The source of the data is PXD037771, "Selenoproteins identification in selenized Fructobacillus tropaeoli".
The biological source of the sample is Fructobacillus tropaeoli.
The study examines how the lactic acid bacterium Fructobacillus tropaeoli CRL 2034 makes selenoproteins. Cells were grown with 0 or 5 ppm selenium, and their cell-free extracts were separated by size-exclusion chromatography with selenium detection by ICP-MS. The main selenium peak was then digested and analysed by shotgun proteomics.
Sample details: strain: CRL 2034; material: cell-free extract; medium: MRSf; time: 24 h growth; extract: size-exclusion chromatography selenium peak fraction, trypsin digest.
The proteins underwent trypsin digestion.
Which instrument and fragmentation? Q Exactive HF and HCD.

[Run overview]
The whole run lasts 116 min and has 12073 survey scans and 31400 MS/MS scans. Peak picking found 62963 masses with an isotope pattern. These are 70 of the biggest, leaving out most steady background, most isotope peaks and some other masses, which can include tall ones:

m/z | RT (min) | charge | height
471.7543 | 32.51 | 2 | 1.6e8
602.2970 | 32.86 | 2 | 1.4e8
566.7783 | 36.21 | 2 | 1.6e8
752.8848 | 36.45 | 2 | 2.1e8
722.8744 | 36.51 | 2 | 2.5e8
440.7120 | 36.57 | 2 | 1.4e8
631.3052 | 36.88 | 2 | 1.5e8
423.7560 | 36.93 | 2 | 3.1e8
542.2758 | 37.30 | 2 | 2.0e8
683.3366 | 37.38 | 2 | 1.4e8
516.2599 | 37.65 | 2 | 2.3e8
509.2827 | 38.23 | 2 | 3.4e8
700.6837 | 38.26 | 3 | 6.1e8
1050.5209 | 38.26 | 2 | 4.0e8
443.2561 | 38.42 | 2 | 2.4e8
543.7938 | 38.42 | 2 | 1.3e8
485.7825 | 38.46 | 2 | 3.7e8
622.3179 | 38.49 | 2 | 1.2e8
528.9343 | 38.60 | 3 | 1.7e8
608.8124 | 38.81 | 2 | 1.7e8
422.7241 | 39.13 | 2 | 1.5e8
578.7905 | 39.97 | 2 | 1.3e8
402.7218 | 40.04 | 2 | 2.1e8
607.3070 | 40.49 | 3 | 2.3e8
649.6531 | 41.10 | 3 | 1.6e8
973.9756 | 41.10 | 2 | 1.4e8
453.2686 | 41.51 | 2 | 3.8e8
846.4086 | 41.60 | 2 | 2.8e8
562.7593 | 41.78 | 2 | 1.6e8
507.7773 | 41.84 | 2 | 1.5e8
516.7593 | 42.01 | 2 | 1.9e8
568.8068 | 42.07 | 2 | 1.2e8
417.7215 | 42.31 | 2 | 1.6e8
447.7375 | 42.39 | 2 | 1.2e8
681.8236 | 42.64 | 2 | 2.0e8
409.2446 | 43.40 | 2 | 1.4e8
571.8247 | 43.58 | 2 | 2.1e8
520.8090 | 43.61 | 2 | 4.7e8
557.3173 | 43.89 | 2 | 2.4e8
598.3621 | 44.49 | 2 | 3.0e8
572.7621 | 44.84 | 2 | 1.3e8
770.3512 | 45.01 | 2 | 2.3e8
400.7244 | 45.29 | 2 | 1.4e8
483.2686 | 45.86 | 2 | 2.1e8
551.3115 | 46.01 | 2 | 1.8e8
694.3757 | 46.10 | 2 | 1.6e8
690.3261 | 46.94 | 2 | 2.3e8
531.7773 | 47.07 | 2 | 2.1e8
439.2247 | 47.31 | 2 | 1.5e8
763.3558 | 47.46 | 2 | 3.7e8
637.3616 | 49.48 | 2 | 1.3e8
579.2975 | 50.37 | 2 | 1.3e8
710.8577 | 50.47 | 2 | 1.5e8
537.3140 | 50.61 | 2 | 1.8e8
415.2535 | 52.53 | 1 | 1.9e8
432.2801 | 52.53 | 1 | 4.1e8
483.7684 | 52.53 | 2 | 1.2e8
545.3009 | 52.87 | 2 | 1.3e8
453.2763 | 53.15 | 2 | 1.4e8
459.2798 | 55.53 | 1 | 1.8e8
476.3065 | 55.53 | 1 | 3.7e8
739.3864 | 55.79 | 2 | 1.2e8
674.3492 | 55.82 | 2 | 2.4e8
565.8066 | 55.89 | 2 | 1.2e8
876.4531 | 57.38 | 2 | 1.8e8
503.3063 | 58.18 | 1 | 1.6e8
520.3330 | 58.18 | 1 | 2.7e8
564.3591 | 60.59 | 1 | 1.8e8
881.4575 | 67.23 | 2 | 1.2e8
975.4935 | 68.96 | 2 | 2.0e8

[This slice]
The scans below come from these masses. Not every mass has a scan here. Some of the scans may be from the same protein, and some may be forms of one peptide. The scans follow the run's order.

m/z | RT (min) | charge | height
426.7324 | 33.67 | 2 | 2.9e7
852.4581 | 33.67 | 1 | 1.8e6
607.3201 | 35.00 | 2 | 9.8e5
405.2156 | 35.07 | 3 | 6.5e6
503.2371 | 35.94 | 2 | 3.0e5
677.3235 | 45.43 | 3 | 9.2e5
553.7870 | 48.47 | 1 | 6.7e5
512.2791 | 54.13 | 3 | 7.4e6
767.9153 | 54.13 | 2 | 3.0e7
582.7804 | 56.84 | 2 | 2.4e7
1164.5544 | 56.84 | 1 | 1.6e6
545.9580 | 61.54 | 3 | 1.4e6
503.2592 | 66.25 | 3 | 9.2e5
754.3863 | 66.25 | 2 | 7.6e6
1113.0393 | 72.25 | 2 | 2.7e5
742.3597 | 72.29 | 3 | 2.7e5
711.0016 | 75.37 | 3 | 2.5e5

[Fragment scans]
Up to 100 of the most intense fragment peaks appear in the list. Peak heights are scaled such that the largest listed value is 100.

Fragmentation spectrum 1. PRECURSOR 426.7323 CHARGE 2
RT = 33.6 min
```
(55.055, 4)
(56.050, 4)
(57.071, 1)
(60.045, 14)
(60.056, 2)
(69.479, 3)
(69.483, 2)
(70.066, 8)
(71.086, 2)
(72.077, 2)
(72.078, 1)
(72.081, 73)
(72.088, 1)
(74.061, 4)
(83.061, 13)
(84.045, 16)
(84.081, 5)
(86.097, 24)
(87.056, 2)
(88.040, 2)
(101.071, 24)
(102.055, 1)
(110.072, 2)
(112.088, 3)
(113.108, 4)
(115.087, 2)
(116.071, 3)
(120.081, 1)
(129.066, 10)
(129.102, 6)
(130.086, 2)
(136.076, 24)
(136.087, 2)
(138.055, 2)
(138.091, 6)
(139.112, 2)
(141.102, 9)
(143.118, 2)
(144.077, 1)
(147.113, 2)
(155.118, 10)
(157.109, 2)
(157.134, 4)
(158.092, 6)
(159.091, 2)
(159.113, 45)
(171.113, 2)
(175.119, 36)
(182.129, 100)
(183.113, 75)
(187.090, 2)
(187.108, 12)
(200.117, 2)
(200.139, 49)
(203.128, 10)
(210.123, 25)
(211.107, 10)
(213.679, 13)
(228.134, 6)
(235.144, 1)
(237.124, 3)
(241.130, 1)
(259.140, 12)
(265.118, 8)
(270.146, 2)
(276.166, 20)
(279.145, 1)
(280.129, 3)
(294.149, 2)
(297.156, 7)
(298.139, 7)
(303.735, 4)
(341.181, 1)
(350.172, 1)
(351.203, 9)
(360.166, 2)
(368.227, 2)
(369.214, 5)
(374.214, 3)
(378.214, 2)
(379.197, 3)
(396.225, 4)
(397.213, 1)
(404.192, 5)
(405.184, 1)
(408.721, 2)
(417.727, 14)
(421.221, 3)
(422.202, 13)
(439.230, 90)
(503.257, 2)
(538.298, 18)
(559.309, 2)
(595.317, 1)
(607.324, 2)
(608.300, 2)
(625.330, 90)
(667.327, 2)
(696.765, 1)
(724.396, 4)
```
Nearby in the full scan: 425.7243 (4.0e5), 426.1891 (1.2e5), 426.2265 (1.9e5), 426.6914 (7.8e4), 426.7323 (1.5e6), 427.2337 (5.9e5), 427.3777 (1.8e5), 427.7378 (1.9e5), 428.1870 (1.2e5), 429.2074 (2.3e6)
Peak labels: 175.119 (y1), 276.166 (y2), 439.230 (y3), 538.298 (y4), 625.330 (y5), 724.396 (y6), 228.134 (b2), 157.109 (y1-H2O), 158.092 (y1-NH3), 259.140 (y2-NH3), 421.221 (y3-H2O), 422.202 (y3-NH3), 607.324 (y5-H2O), 608.300 (y5-NH3), 210.123 (b2-H2O), 211.107 (b2-NH3), 297.156 (b3-H2O), 298.139 (b3-NH3), 396.225 (b4-H2O), 397.213 (b4-NH3), 101.071 (a1), 200.139 (a2), 417.727 (parent-H2O++), 159.113 (internal VS-CO), 187.108 (internal VS), 237.124 (internal YT-CO), 265.118 (internal YT), 350.172 (internal SVY), 60.045 (imm. S), 72.081 (imm. V), 74.061 (imm. T), 84.045 (imm. Q-NH3), 112.088 (imm. R-NH3), 136.076 (imm. Y)
What it could be:
  QVSVYTR (confidence 0.99)
From: Large ribosomal subunit protein bL27 (rpmA, A0A3F3GZM8)

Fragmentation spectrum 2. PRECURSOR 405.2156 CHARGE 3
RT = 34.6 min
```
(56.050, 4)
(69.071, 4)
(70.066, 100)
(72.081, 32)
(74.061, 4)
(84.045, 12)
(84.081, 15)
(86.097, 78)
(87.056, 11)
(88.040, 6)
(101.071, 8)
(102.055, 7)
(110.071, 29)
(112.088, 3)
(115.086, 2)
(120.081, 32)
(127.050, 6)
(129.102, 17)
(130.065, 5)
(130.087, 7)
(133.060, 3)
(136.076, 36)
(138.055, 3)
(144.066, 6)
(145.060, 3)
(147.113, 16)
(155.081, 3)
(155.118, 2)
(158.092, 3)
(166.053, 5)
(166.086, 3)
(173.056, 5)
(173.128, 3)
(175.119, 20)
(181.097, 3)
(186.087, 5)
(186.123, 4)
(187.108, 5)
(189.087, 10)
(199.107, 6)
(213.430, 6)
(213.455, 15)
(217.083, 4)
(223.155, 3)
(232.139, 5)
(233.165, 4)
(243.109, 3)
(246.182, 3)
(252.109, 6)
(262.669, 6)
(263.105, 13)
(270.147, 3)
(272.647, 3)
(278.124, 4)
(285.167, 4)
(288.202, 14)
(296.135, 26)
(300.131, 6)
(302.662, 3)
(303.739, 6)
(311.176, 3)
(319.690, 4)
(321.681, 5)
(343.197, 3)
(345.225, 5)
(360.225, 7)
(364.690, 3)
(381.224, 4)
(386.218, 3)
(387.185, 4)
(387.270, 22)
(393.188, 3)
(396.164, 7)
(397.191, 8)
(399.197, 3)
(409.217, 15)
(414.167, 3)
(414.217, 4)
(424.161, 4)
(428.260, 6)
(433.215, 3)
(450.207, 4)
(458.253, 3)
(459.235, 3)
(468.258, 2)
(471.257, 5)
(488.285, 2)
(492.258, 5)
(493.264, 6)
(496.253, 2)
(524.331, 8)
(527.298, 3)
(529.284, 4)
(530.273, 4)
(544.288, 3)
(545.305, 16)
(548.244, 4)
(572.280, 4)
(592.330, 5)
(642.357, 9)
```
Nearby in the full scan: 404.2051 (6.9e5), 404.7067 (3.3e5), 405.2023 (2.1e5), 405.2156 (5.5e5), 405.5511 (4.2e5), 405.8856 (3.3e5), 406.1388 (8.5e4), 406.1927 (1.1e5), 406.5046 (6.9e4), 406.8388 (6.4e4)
Peak labels: 147.113 (y1), 74.061 (y1++), 246.182 (y2), 360.225 (y3), 488.285 (y4), 545.305 (y5), 642.357 (y6), 321.681 (y6++), 296.135 (b3), 409.217 (b4), 572.280 (b5), 129.102 (y1-H2O), 130.087 (y1-NH3), 343.197 (y3-NH3), 471.257 (y4-NH3), 278.124 (b3-H2O), 381.224 (a4), 544.288 (a5), 155.081 (internal PG), 158.092 (internal GQ-CO), 186.087 (internal GQ), 243.109 (internal QN), 300.131 (internal GQN), 399.197 (internal GQNV), 414.217 (internal HIY), 496.253 (internal PGQNV), 70.066 (imm. P), 72.081 (imm. V), 84.045 (imm. Q-NH3), 84.081 (imm. K-NH3), 86.097 (imm. L/I), 87.056 (imm. N), 101.071 (imm. Q), 110.071 (imm. H), 136.076 (imm. Y)
What it could be:
  GTHIYPGQNVK (confidence 0.99)
From: Large ribosomal subunit protein bL27 (rpmA, A0A3F3GZM8)

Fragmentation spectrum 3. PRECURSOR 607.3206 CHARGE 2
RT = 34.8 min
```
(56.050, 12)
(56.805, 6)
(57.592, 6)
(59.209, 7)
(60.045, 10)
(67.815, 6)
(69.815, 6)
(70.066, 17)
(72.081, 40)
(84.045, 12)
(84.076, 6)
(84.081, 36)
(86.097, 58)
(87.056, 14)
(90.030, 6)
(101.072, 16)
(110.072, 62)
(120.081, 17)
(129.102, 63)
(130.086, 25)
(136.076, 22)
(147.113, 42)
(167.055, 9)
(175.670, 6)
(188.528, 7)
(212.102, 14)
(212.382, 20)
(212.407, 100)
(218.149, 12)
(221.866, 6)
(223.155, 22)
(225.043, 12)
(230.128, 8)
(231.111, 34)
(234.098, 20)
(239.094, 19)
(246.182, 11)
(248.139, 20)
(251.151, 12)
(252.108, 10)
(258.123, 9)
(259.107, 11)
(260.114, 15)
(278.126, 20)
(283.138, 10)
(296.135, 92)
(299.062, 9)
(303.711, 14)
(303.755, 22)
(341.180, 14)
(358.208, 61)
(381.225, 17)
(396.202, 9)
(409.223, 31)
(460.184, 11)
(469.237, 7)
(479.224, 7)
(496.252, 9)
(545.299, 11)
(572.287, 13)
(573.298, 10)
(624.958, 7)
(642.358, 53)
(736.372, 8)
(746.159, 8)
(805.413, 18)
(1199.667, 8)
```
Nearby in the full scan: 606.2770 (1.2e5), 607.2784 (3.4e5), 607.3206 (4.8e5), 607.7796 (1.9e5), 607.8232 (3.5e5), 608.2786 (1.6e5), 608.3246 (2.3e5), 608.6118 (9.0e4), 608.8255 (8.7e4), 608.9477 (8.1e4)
The same neutral mass as scan 2, at another charge and at about the same time. Shared peaks include that scan's b3, b4, b5, y1, y2, y5 and y6.
Peak labels: 147.113 (y1), 246.182 (y2), 545.299 (y5), 642.358 (y6), 805.413 (y7), 296.135 (b3), 409.223 (b4), 572.287 (b5), 129.102 (y1-H2O), 130.086 (y1-NH3), 278.126 (b3-H2O), 381.225 (a4), 283.138 (internal PGQ), 496.252 (internal PGQNV), 70.066 (imm. P), 72.081 (imm. V), 84.045 (imm. Q-NH3), 84.081 (imm. K-NH3), 86.097 (imm. L/I), 87.056 (imm. N), 101.072 (imm. Q), 110.072 (imm. H), 136.076 (imm. Y)
What it could be:
  GTHIYPGQNVK (confidence 0.99)
From: Large ribosomal subunit protein bL27 (rpmA, A0A3F3GZM8)

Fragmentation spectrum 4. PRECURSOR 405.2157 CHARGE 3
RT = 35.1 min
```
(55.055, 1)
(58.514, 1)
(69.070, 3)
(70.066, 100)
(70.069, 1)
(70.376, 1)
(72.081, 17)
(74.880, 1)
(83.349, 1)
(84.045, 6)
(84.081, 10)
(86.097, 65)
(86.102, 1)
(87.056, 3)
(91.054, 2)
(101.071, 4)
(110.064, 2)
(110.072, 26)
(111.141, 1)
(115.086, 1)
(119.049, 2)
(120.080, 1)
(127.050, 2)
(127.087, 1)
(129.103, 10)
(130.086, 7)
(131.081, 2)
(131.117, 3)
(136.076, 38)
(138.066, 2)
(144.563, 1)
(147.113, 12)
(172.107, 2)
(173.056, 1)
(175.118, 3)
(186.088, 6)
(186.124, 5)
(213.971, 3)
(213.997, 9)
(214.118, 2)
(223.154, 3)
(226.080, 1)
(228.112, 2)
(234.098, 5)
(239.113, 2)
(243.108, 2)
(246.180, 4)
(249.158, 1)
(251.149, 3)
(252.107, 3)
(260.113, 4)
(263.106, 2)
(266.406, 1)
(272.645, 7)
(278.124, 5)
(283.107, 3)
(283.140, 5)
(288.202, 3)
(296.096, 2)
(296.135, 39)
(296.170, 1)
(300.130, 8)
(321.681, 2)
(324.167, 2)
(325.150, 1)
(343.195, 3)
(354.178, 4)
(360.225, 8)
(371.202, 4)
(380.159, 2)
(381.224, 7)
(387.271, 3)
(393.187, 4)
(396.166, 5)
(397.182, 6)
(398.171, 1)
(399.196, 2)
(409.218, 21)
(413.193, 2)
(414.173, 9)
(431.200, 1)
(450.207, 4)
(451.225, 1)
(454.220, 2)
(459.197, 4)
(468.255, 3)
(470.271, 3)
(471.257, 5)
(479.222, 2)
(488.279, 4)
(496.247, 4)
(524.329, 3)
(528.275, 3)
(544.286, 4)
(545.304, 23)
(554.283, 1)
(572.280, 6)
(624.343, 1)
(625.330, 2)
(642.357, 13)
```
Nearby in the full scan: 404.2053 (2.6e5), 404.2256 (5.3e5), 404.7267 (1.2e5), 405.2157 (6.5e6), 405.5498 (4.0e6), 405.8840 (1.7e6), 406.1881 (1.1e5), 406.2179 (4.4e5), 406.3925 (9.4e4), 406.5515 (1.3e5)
Same precursor as scan 2 and at about the same time. Recurring here: that scan's b5, y1, y2, y3, y4, y5, y6 and y6++.
Peak labels: 147.113 (y1), 246.180 (y2), 360.225 (y3), 488.279 (y4), 545.304 (y5), 642.357 (y6), 321.681 (y6++), 528.275 (y9++), 296.135 (b3), 409.218 (b4), 572.280 (b5), 129.103 (y1-H2O), 130.086 (y1-NH3), 343.195 (y3-NH3), 470.271 (y4-H2O), 471.257 (y4-NH3), 625.330 (y6-NH3), 278.124 (b3-H2O), 131.081 (a2), 381.224 (a4), 544.286 (a5), 186.088 (internal GQ), 186.124 (internal NV-CO), 214.118 (internal NV), 223.154 (internal HI-CO), 239.113 (internal TH), 243.108 (internal QN), 251.149 (internal HI), 283.140 (internal PGQ), 300.130 (internal GQN), 397.182 (internal PGQN), 399.196 (internal GQNV), 496.247 (internal PGQNV), 70.066 (imm. P), 72.081 (imm. V), 84.045 (imm. Q-NH3), 84.081 (imm. K-NH3), 86.097 (imm. L/I), 87.056 (imm. N), 101.071 (imm. Q), 110.072 (imm. H), 136.076 (imm. Y)
What it could be:
  GTHIYPGQNVK (confidence 0.99)
From: Large ribosomal subunit protein bL27 (rpmA, A0A3F3GZM8)

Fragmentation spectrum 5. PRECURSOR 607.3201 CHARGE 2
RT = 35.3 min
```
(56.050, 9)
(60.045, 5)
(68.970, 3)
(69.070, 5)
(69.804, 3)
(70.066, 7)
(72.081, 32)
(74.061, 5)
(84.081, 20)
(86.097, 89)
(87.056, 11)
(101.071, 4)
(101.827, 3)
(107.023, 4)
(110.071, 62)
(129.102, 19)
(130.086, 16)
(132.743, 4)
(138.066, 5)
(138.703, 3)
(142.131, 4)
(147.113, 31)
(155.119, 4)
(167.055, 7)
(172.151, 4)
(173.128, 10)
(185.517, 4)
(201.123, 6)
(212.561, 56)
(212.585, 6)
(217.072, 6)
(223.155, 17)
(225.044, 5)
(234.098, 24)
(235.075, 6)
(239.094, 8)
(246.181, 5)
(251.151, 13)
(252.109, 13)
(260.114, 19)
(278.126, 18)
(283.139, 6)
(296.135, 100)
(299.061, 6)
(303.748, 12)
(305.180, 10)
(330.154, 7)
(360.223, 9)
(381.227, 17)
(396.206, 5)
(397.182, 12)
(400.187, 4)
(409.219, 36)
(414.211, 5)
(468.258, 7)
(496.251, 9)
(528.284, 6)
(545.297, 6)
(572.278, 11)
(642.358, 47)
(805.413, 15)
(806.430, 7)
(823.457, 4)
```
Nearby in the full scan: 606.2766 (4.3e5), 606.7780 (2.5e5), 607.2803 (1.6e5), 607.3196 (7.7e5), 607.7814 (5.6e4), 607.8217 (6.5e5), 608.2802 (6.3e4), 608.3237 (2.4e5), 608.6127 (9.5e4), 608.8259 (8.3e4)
The same neutral mass as scan 4, in a different charge state and at about the same time. The peaks in common include scan 4's b4, b5, y1, y2, y3, y5, y6 and y9++.
Peak labels: 147.113 (y1), 246.181 (y2), 360.223 (y3), 545.297 (y5), 642.358 (y6), 805.413 (y7), 528.284 (y9++), 296.135 (b3), 409.219 (b4), 572.278 (b5), 129.102 (y1-H2O), 130.086 (y1-NH3), 278.126 (b3-H2O), 381.227 (a4), 223.155 (internal HI-CO), 251.151 (internal HI), 283.139 (internal PGQ), 397.182 (internal PGQN), 414.211 (internal HIY), 496.251 (internal PGQNV), 70.066 (imm. P), 72.081 (imm. V), 74.061 (imm. T), 84.081 (imm. K-NH3), 86.097 (imm. L/I), 87.056 (imm. N), 101.071 (imm. Q), 110.071 (imm. H)
What it could be:
  GTHIYPGQNVK (confidence 0.99)
From: Large ribosomal subunit protein bL27 (rpmA, A0A3F3GZM8)

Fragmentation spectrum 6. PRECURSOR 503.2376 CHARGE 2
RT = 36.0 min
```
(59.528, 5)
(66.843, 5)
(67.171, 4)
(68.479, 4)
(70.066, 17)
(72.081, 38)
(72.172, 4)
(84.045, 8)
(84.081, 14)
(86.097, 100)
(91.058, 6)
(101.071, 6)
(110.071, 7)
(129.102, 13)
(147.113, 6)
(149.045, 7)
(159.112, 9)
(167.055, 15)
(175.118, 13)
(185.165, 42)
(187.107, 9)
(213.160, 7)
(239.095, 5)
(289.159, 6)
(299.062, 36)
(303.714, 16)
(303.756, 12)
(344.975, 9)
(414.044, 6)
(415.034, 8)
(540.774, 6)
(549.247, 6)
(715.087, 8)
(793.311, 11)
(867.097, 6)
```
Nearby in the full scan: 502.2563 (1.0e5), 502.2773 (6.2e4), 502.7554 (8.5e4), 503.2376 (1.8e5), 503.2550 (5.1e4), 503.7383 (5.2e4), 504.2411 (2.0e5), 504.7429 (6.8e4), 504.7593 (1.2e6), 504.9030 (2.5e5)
Peak labels: 175.118 (y1), 289.159 (y2), 549.247 (y4), 793.311 (y6), 213.160 (b2), 185.165 (a2), 72.081 (imm. V), 84.045 (imm. E-H2O), 86.097 (imm. L/I)
What it could be:
  LVDEMENR (confidence 0.95)
From: DNA segregation ATPase FtsK/SpoIIIE or related protein (FtsK) (R53137_KAKDMLNK_00552, A0ABN9YNW0)

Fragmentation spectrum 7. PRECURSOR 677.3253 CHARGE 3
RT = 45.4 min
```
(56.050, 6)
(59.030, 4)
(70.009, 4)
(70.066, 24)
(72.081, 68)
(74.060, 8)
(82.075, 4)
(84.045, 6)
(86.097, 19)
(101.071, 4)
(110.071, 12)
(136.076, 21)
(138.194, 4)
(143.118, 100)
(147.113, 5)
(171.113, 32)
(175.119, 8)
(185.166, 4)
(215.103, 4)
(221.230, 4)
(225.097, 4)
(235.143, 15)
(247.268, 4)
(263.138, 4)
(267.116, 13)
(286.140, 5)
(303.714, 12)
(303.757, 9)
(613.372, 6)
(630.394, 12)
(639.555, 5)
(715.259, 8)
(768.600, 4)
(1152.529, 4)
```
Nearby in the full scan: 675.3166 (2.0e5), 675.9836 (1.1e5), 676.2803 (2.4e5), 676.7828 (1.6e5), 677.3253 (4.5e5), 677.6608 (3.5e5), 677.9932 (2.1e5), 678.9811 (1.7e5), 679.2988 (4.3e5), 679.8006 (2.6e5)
Peak labels: 175.119 (y1), 630.394 (y6), 171.113 (b2), 286.140 (b3), 613.372 (y6-NH3), 143.118 (a2), 215.103 (internal VD), 225.097 (internal SH), 70.066 (imm. P), 72.081 (imm. V), 74.060 (imm. T), 84.045 (imm. Q-NH3), 86.097 (imm. L/I), 101.071 (imm. Q), 110.071 (imm. H), 136.076 (imm. Y)
What it could be:
  AVDDNDSHYAPSQGTLALR (confidence 0.40)
From: Aminotransferase (R53137_KAKDMLNK_00161, A0ABN9YJD2), if the peptide is right

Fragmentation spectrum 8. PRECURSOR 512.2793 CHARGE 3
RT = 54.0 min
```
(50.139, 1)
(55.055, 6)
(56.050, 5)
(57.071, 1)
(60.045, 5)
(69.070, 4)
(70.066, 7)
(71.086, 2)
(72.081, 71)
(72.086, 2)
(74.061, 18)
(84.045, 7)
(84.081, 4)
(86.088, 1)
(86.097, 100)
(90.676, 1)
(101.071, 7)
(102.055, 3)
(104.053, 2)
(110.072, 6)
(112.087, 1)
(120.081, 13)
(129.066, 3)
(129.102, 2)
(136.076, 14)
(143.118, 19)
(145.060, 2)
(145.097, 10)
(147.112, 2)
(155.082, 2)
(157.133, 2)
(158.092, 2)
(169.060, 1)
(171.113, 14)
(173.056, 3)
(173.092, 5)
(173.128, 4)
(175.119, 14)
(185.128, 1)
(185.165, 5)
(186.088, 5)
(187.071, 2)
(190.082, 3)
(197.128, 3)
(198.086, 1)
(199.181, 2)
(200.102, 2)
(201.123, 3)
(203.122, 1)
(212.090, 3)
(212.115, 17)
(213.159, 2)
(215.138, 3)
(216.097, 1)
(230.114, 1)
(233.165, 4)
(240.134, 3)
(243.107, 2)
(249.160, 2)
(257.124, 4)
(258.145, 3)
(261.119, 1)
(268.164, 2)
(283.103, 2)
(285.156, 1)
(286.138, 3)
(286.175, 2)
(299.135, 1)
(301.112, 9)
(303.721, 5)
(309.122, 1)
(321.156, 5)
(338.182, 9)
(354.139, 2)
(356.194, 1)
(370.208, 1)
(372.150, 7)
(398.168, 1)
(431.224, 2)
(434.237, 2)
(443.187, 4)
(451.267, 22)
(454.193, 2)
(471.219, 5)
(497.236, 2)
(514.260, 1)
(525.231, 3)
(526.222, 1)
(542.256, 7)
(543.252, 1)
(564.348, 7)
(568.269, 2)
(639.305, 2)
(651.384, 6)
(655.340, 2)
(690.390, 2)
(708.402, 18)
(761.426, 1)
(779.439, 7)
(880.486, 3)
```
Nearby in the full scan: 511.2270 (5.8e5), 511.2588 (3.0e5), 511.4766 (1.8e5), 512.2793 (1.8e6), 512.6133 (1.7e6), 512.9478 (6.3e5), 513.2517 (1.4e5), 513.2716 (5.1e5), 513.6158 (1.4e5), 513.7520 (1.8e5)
Peak labels: 175.119 (y1), 338.182 (y2), 451.267 (y3), 564.348 (y4), 651.384 (y5), 708.402 (y6), 779.439 (y7), 880.486 (y8), 171.113 (b2), 286.138 (b3), 471.219 (b5), 542.256 (b6), 655.340 (b7), 158.092 (y1-NH3), 321.156 (y2-NH3), 434.237 (y3-NH3), 690.390 (y6-H2O), 761.426 (y7-H2O), 454.193 (b5-NH3), 525.231 (b6-NH3), 143.118 (a2), 258.145 (a3), 514.260 (a6), 129.066 (internal AG), 145.060 (internal GS), 145.097 (internal TA-CO), 155.082 (internal TA-H2O), 157.133 (internal AL-CO), 173.056 (internal DG), 173.092 (internal TA), 173.128 (internal SI-CO), 185.128 (internal AL), 186.088 (internal GQ), 187.071 (internal AD), 197.128 (internal LT-H2O), 198.086 (internal AGS-H2O), 200.102 (internal QA), 201.123 (internal SI), 215.138 (internal LT), 216.097 (internal AGS), 230.114 (internal TAG), 257.124 (internal GQA), 268.164 (internal ALT-H2O), 286.175 (internal ALT), 301.112 (internal DGQ), 370.208 (internal GQAL), 372.150 (internal ADGQ), 60.045 (imm. S), 72.081 (imm. V), 74.061 (imm. T), 84.045 (imm. Q-NH3), 86.097 (imm. L/I), 101.071 (imm. Q), 112.087 (imm. R-NH3), 136.076 (imm. Y)
What it could be:
  VADGQALTAGSIIYR (confidence 0.99)
From: Large ribosomal subunit protein bL27 (rpmA, A0A3F3GZM8)

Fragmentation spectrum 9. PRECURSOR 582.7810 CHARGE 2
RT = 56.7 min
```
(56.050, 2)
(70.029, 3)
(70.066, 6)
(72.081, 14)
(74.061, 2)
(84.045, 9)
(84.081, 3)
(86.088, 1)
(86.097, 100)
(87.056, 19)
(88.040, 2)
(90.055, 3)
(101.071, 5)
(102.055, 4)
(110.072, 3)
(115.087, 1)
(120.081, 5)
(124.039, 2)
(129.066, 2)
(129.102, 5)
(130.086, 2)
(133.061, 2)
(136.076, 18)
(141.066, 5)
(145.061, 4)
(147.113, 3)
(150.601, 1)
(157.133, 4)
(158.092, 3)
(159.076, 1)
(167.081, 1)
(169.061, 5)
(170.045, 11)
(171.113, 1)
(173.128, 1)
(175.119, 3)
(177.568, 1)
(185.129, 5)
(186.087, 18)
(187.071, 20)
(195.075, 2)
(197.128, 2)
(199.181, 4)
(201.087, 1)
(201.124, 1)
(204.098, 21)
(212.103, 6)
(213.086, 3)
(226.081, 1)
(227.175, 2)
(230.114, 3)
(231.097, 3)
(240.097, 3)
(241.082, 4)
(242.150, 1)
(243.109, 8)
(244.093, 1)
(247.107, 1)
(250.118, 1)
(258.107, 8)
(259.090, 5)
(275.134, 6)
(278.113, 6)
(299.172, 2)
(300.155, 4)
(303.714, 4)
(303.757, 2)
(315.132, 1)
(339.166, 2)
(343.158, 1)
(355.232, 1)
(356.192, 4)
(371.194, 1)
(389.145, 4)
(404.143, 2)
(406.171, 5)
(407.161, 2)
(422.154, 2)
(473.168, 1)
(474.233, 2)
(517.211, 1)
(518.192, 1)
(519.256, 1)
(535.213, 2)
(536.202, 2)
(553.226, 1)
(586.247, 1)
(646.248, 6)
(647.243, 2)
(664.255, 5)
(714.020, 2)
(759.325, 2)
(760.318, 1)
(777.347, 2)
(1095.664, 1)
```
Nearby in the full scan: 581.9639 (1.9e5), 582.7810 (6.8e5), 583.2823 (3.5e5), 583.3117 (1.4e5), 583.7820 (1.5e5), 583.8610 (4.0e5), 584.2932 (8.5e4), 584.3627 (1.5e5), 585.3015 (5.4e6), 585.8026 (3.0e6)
Peak labels: 90.055 (y1), 204.098 (y2), 275.134 (y3), 259.090 (b2), 422.154 (b3), 536.202 (b4), 664.255 (b5), 777.347 (b6), 186.087 (y2-H2O), 187.071 (y2-NH3), 258.107 (y3-NH3), 371.194 (y4-NH3), 241.082 (b2-H2O), 404.143 (b3-H2O), 518.192 (b4-H2O), 646.248 (b5-H2O), 647.243 (b5-NH3), 759.325 (b6-H2O), 760.318 (b6-NH3), 102.055 (a1), 231.097 (a2), 157.133 (internal LA-CO), 185.129 (internal LA), 199.181 (internal LL-CO), 227.175 (internal LL), 242.150 (internal QL), 243.109 (internal NQ), 250.118 (internal YN-CO), 278.113 (internal YN), 299.172 (internal LAN), 355.232 (internal QLL), 356.192 (internal NQL), 406.171 (internal YNQ), 519.256 (internal YNQL), 535.213 (internal EYNQ), 84.045 (imm. E-H2O), 86.097 (imm. L/I), 87.056 (imm. N), 101.071 (imm. Q), 136.076 (imm. Y)
What it could be:
  EEYNQLLANA (confidence 0.99)
From: Large ribosomal subunit protein bL27 (rpmA, A0A3F3GZM8)

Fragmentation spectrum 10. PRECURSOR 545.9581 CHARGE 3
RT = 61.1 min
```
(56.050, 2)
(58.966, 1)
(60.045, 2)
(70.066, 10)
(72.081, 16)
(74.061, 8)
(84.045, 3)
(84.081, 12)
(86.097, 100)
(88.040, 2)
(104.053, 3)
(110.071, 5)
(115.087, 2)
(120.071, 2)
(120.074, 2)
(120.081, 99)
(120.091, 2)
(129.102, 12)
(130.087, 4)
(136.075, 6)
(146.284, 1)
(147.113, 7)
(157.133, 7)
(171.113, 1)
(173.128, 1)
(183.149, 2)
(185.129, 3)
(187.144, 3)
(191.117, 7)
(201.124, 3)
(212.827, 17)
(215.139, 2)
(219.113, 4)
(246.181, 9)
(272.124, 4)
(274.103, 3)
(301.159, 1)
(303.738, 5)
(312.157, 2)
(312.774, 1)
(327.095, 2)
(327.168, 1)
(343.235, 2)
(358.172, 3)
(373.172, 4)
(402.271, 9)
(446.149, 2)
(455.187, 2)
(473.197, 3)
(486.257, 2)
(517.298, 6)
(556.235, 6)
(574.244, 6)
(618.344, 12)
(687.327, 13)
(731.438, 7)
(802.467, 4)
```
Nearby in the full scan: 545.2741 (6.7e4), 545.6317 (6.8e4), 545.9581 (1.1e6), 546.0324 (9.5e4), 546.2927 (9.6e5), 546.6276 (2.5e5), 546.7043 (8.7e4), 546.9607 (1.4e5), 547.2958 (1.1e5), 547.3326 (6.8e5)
Peak labels: 147.113 (y1), 74.061 (y1++), 246.181 (y2), 173.128 (y3++), 402.271 (y4), 517.298 (y5), 618.344 (y6), 802.467 (y8), 358.172 (b4), 473.197 (b5), 574.244 (b6), 687.327 (b7), 129.102 (y1-H2O), 130.087 (y1-NH3), 301.159 (y6-NH3++), 455.187 (b5-H2O), 556.235 (b6-H2O), 157.133 (internal AL-CO), 185.129 (internal AL), 187.144 (internal TL-CO), 191.117 (internal FA-CO), 215.139 (internal TL), 219.113 (internal FA), 272.124 (internal DGV), 274.103 (internal TDG), 373.172 (internal TDGV), 72.081 (imm. V), 84.081 (imm. K-NH3), 86.097 (imm. L/I), 88.040 (imm. D), 120.081 (imm. F)
What it could be:
  KGGDDTLFALTDGVVK (confidence 0.99)
From: Large ribosomal subunit protein bL27 (rpmA, A0A3F3GZM8)

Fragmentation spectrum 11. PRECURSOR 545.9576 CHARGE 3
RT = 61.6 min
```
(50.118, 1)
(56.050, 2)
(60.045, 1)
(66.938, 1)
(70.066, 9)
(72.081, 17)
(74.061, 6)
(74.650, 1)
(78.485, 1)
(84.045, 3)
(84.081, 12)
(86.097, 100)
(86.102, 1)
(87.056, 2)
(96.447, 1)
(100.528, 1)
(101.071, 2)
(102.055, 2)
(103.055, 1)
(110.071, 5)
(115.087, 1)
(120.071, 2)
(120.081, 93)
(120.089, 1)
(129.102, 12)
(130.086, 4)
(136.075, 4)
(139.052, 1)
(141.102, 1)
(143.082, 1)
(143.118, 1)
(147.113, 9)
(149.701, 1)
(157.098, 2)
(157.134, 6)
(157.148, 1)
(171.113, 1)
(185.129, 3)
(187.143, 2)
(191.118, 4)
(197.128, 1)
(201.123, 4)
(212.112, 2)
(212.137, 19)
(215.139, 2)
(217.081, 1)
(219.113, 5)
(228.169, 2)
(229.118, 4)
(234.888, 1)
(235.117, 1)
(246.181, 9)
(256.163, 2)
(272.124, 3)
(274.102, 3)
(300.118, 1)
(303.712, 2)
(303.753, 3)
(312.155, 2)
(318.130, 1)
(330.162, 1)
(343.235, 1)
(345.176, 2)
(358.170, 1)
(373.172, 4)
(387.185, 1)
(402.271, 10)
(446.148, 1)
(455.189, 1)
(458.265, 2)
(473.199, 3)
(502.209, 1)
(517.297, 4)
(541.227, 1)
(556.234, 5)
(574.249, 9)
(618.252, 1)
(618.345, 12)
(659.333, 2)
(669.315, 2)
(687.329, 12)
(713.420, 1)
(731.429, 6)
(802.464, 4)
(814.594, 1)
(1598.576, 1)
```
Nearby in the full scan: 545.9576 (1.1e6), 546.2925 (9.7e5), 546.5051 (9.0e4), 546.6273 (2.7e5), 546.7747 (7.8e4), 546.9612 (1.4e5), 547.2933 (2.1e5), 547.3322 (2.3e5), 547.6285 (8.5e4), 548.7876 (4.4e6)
Same precursor as scan 10 and at about the same time. The peaks in common include that scan's b7, y1, y1++, y2, y4, y5, y6 and y8.
Peak labels: 147.113 (y1), 74.061 (y1++), 246.181 (y2), 402.271 (y4), 517.297 (y5), 618.345 (y6), 731.429 (y7), 802.464 (y8), 358.170 (b4), 473.199 (b5), 574.249 (b6), 687.329 (b7), 129.102 (y1-H2O), 130.086 (y1-NH3), 228.169 (y2-H2O), 713.420 (y7-H2O), 455.189 (b5-H2O), 556.234 (b6-H2O), 669.315 (b7-H2O), 659.333 (a7), 157.098 (internal GV), 157.134 (internal AL-CO), 185.129 (internal AL), 187.143 (internal TL-CO), 191.118 (internal FA-CO), 197.128 (internal TL-H2O), 215.139 (internal TL), 217.081 (internal DT), 219.113 (internal FA), 256.163 (internal GVV), 272.124 (internal DGV), 274.102 (internal TDG), 373.172 (internal TDGV), 387.185 (internal LTDG), 72.081 (imm. V), 84.081 (imm. K-NH3), 86.097 (imm. L/I), 120.081 (imm. F)
What it could be:
  KGGDDTLFALTDGVVK (confidence 0.99)
From: Large ribosomal subunit protein bL27 (rpmA, A0A3F3GZM8)

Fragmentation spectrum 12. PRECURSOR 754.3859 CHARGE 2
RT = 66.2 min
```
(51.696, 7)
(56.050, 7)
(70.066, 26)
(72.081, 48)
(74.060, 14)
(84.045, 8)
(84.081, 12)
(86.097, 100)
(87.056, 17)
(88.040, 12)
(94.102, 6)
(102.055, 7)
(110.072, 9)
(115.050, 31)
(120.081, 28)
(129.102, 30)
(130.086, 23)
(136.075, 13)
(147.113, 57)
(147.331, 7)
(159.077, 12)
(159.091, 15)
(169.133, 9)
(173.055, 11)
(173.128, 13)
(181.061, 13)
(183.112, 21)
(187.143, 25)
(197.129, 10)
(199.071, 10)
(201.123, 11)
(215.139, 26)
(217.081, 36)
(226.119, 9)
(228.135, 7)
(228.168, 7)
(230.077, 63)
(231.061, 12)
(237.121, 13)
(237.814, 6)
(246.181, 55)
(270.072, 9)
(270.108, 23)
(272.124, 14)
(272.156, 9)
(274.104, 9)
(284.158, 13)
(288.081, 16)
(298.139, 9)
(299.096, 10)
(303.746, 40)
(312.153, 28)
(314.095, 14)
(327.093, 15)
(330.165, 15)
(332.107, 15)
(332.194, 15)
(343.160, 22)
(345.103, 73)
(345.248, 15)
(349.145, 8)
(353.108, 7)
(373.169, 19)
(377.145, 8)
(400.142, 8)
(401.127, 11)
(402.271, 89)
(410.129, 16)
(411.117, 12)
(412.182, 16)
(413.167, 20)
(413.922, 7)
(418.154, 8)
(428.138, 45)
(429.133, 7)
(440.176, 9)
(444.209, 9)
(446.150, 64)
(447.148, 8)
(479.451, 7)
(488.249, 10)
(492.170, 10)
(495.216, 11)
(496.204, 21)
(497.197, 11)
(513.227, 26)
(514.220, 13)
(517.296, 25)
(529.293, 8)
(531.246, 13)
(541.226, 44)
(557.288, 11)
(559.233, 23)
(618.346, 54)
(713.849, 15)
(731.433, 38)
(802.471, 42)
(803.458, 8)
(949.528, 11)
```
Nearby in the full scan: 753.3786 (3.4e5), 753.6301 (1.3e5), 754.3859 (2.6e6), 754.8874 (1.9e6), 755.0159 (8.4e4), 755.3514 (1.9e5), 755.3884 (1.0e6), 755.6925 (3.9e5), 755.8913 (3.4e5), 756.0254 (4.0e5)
Relative to scan 11, this peptide measures about 128.09 Da lighter. Recurring here: that scan's y1, y2, y4, y5, y6, y7 and y8. Shifted by that mass: scan 11's b4 to 230.077 (b3 here), b5 to 345.103 (b4 here), b6 to 446.150 (b5 here), b7 to 559.233 (b6 here).
Peak labels: 147.113 (y1), 246.181 (y2), 345.248 (y3), 402.271 (y4), 517.296 (y5), 618.346 (y6), 731.433 (y7), 802.471 (y8), 949.528 (y9), 115.050 (b2), 230.077 (b3), 345.103 (b4), 446.150 (b5), 559.233 (b6), 129.102 (y1-H2O), 130.086 (y1-NH3), 228.168 (y2-H2O), 327.093 (b4-H2O), 428.138 (b5-H2O), 541.226 (b6-H2O), 87.056 (a2), 418.154 (a5), 173.055 (internal GD), 187.143 (internal TL-CO), 197.129 (internal TL-H2O), 199.071 (internal DT-H2O), 215.139 (internal TL), 217.081 (internal DT), 231.061 (internal DD), 272.124 (internal DGV), 274.104 (internal TDG), 288.081 (internal GDD), 312.153 (internal DTL-H2O), 314.095 (internal DDT-H2O), 330.165 (internal DTL), 332.107 (internal DDT), 332.194 (internal LFA), 373.169 (internal TDGV), 72.081 (imm. V), 74.060 (imm. T), 84.081 (imm. K-NH3), 86.097 (imm. L/I), 88.040 (imm. D), 120.081 (imm. F)
What it could be:
  GGDDTLFALTDGVVK (confidence 0.99)
From: Large ribosomal subunit protein bL27 (rpmA, A0A3F3GZM8)

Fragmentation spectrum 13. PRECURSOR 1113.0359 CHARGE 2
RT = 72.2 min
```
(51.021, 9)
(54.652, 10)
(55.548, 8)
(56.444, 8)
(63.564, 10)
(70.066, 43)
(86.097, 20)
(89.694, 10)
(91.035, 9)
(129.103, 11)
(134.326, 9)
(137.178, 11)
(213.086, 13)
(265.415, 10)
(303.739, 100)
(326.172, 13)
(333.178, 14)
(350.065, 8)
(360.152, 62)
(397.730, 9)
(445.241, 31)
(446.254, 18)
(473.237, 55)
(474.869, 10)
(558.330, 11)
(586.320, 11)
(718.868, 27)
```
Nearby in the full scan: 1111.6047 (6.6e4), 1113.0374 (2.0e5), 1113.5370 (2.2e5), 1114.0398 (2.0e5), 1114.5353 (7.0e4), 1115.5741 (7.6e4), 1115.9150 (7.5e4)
Peak labels: 333.178 (y3), 446.254 (y4), 326.172 (b3), 473.237 (b4), 586.320 (b5), 129.103 (y1-H2O), 445.241 (a4), 360.152 (internal PDF), 70.066 (imm. P), 86.097 (imm. L/I)
What it could be:
  IPDFLPQDDEAFVYELGEK (confidence 0.90)
From: Aminotransferase (R53137_KAKDMLNK_00161, A0ABN9YJD2)

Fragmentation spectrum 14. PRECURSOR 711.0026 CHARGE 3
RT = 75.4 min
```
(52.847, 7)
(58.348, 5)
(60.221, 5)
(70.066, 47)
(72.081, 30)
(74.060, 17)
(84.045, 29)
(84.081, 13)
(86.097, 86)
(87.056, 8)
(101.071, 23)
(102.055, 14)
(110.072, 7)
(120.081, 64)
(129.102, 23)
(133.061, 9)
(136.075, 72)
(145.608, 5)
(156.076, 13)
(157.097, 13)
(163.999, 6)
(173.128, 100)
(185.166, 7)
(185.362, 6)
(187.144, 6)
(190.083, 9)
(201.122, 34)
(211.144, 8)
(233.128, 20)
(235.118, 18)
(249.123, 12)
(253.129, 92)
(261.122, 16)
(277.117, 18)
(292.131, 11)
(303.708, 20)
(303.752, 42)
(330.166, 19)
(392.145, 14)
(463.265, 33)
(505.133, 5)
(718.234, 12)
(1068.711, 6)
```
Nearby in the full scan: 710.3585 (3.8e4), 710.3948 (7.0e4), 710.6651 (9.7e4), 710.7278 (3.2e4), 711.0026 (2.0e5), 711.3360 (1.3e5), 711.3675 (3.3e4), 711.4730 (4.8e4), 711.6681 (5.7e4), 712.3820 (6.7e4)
Peak labels: none made
What it could be: unassigned

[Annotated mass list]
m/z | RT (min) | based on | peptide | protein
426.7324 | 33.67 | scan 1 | QVSVYTR | rpmA
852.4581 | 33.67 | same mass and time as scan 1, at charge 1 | QVSVYTR | rpmA
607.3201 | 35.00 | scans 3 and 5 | GTHIYPGQNVK | rpmA
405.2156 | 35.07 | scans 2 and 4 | GTHIYPGQNVK | rpmA
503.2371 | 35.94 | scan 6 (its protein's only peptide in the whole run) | LVDEMENR | DNA segregation ATPase FtsK/SpoIIIE or related protein (FtsK) (A0ABN9YNW0) (rests on one peptide)
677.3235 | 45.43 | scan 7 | AVDDNDSHYAPSQGTLALR (only a guess) | Aminotransferase (A0ABN9YJD2), if the peptide is right
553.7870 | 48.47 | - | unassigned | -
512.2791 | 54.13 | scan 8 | VADGQALTAGSIIYR | rpmA
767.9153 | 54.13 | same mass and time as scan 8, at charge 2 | VADGQALTAGSIIYR | rpmA
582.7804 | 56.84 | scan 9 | EEYNQLLANA | rpmA
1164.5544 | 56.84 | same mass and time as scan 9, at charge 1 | EEYNQLLANA | rpmA
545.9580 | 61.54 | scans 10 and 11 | KGGDDTLFALTDGVVK | rpmA
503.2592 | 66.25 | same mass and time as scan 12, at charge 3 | GGDDTLFALTDGVVK | rpmA
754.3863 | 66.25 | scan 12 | GGDDTLFALTDGVVK | rpmA
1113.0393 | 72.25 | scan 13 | IPDFLPQDDEAFVYELGEK | Aminotransferase (A0ABN9YJD2)
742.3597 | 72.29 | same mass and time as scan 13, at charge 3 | IPDFLPQDDEAFVYELGEK | Aminotransferase (A0ABN9YJD2)
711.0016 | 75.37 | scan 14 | unassigned | -

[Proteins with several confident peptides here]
- Scans 1, 2, 3, 4, 5, 8, 9, 10, 11 and 12: 6 peptides of Large ribosomal subunit protein bL27 (rpmA, A0A3F3GZM8). These scans cover residues 35-49, 52-78 and 88-104 of its 104 residues.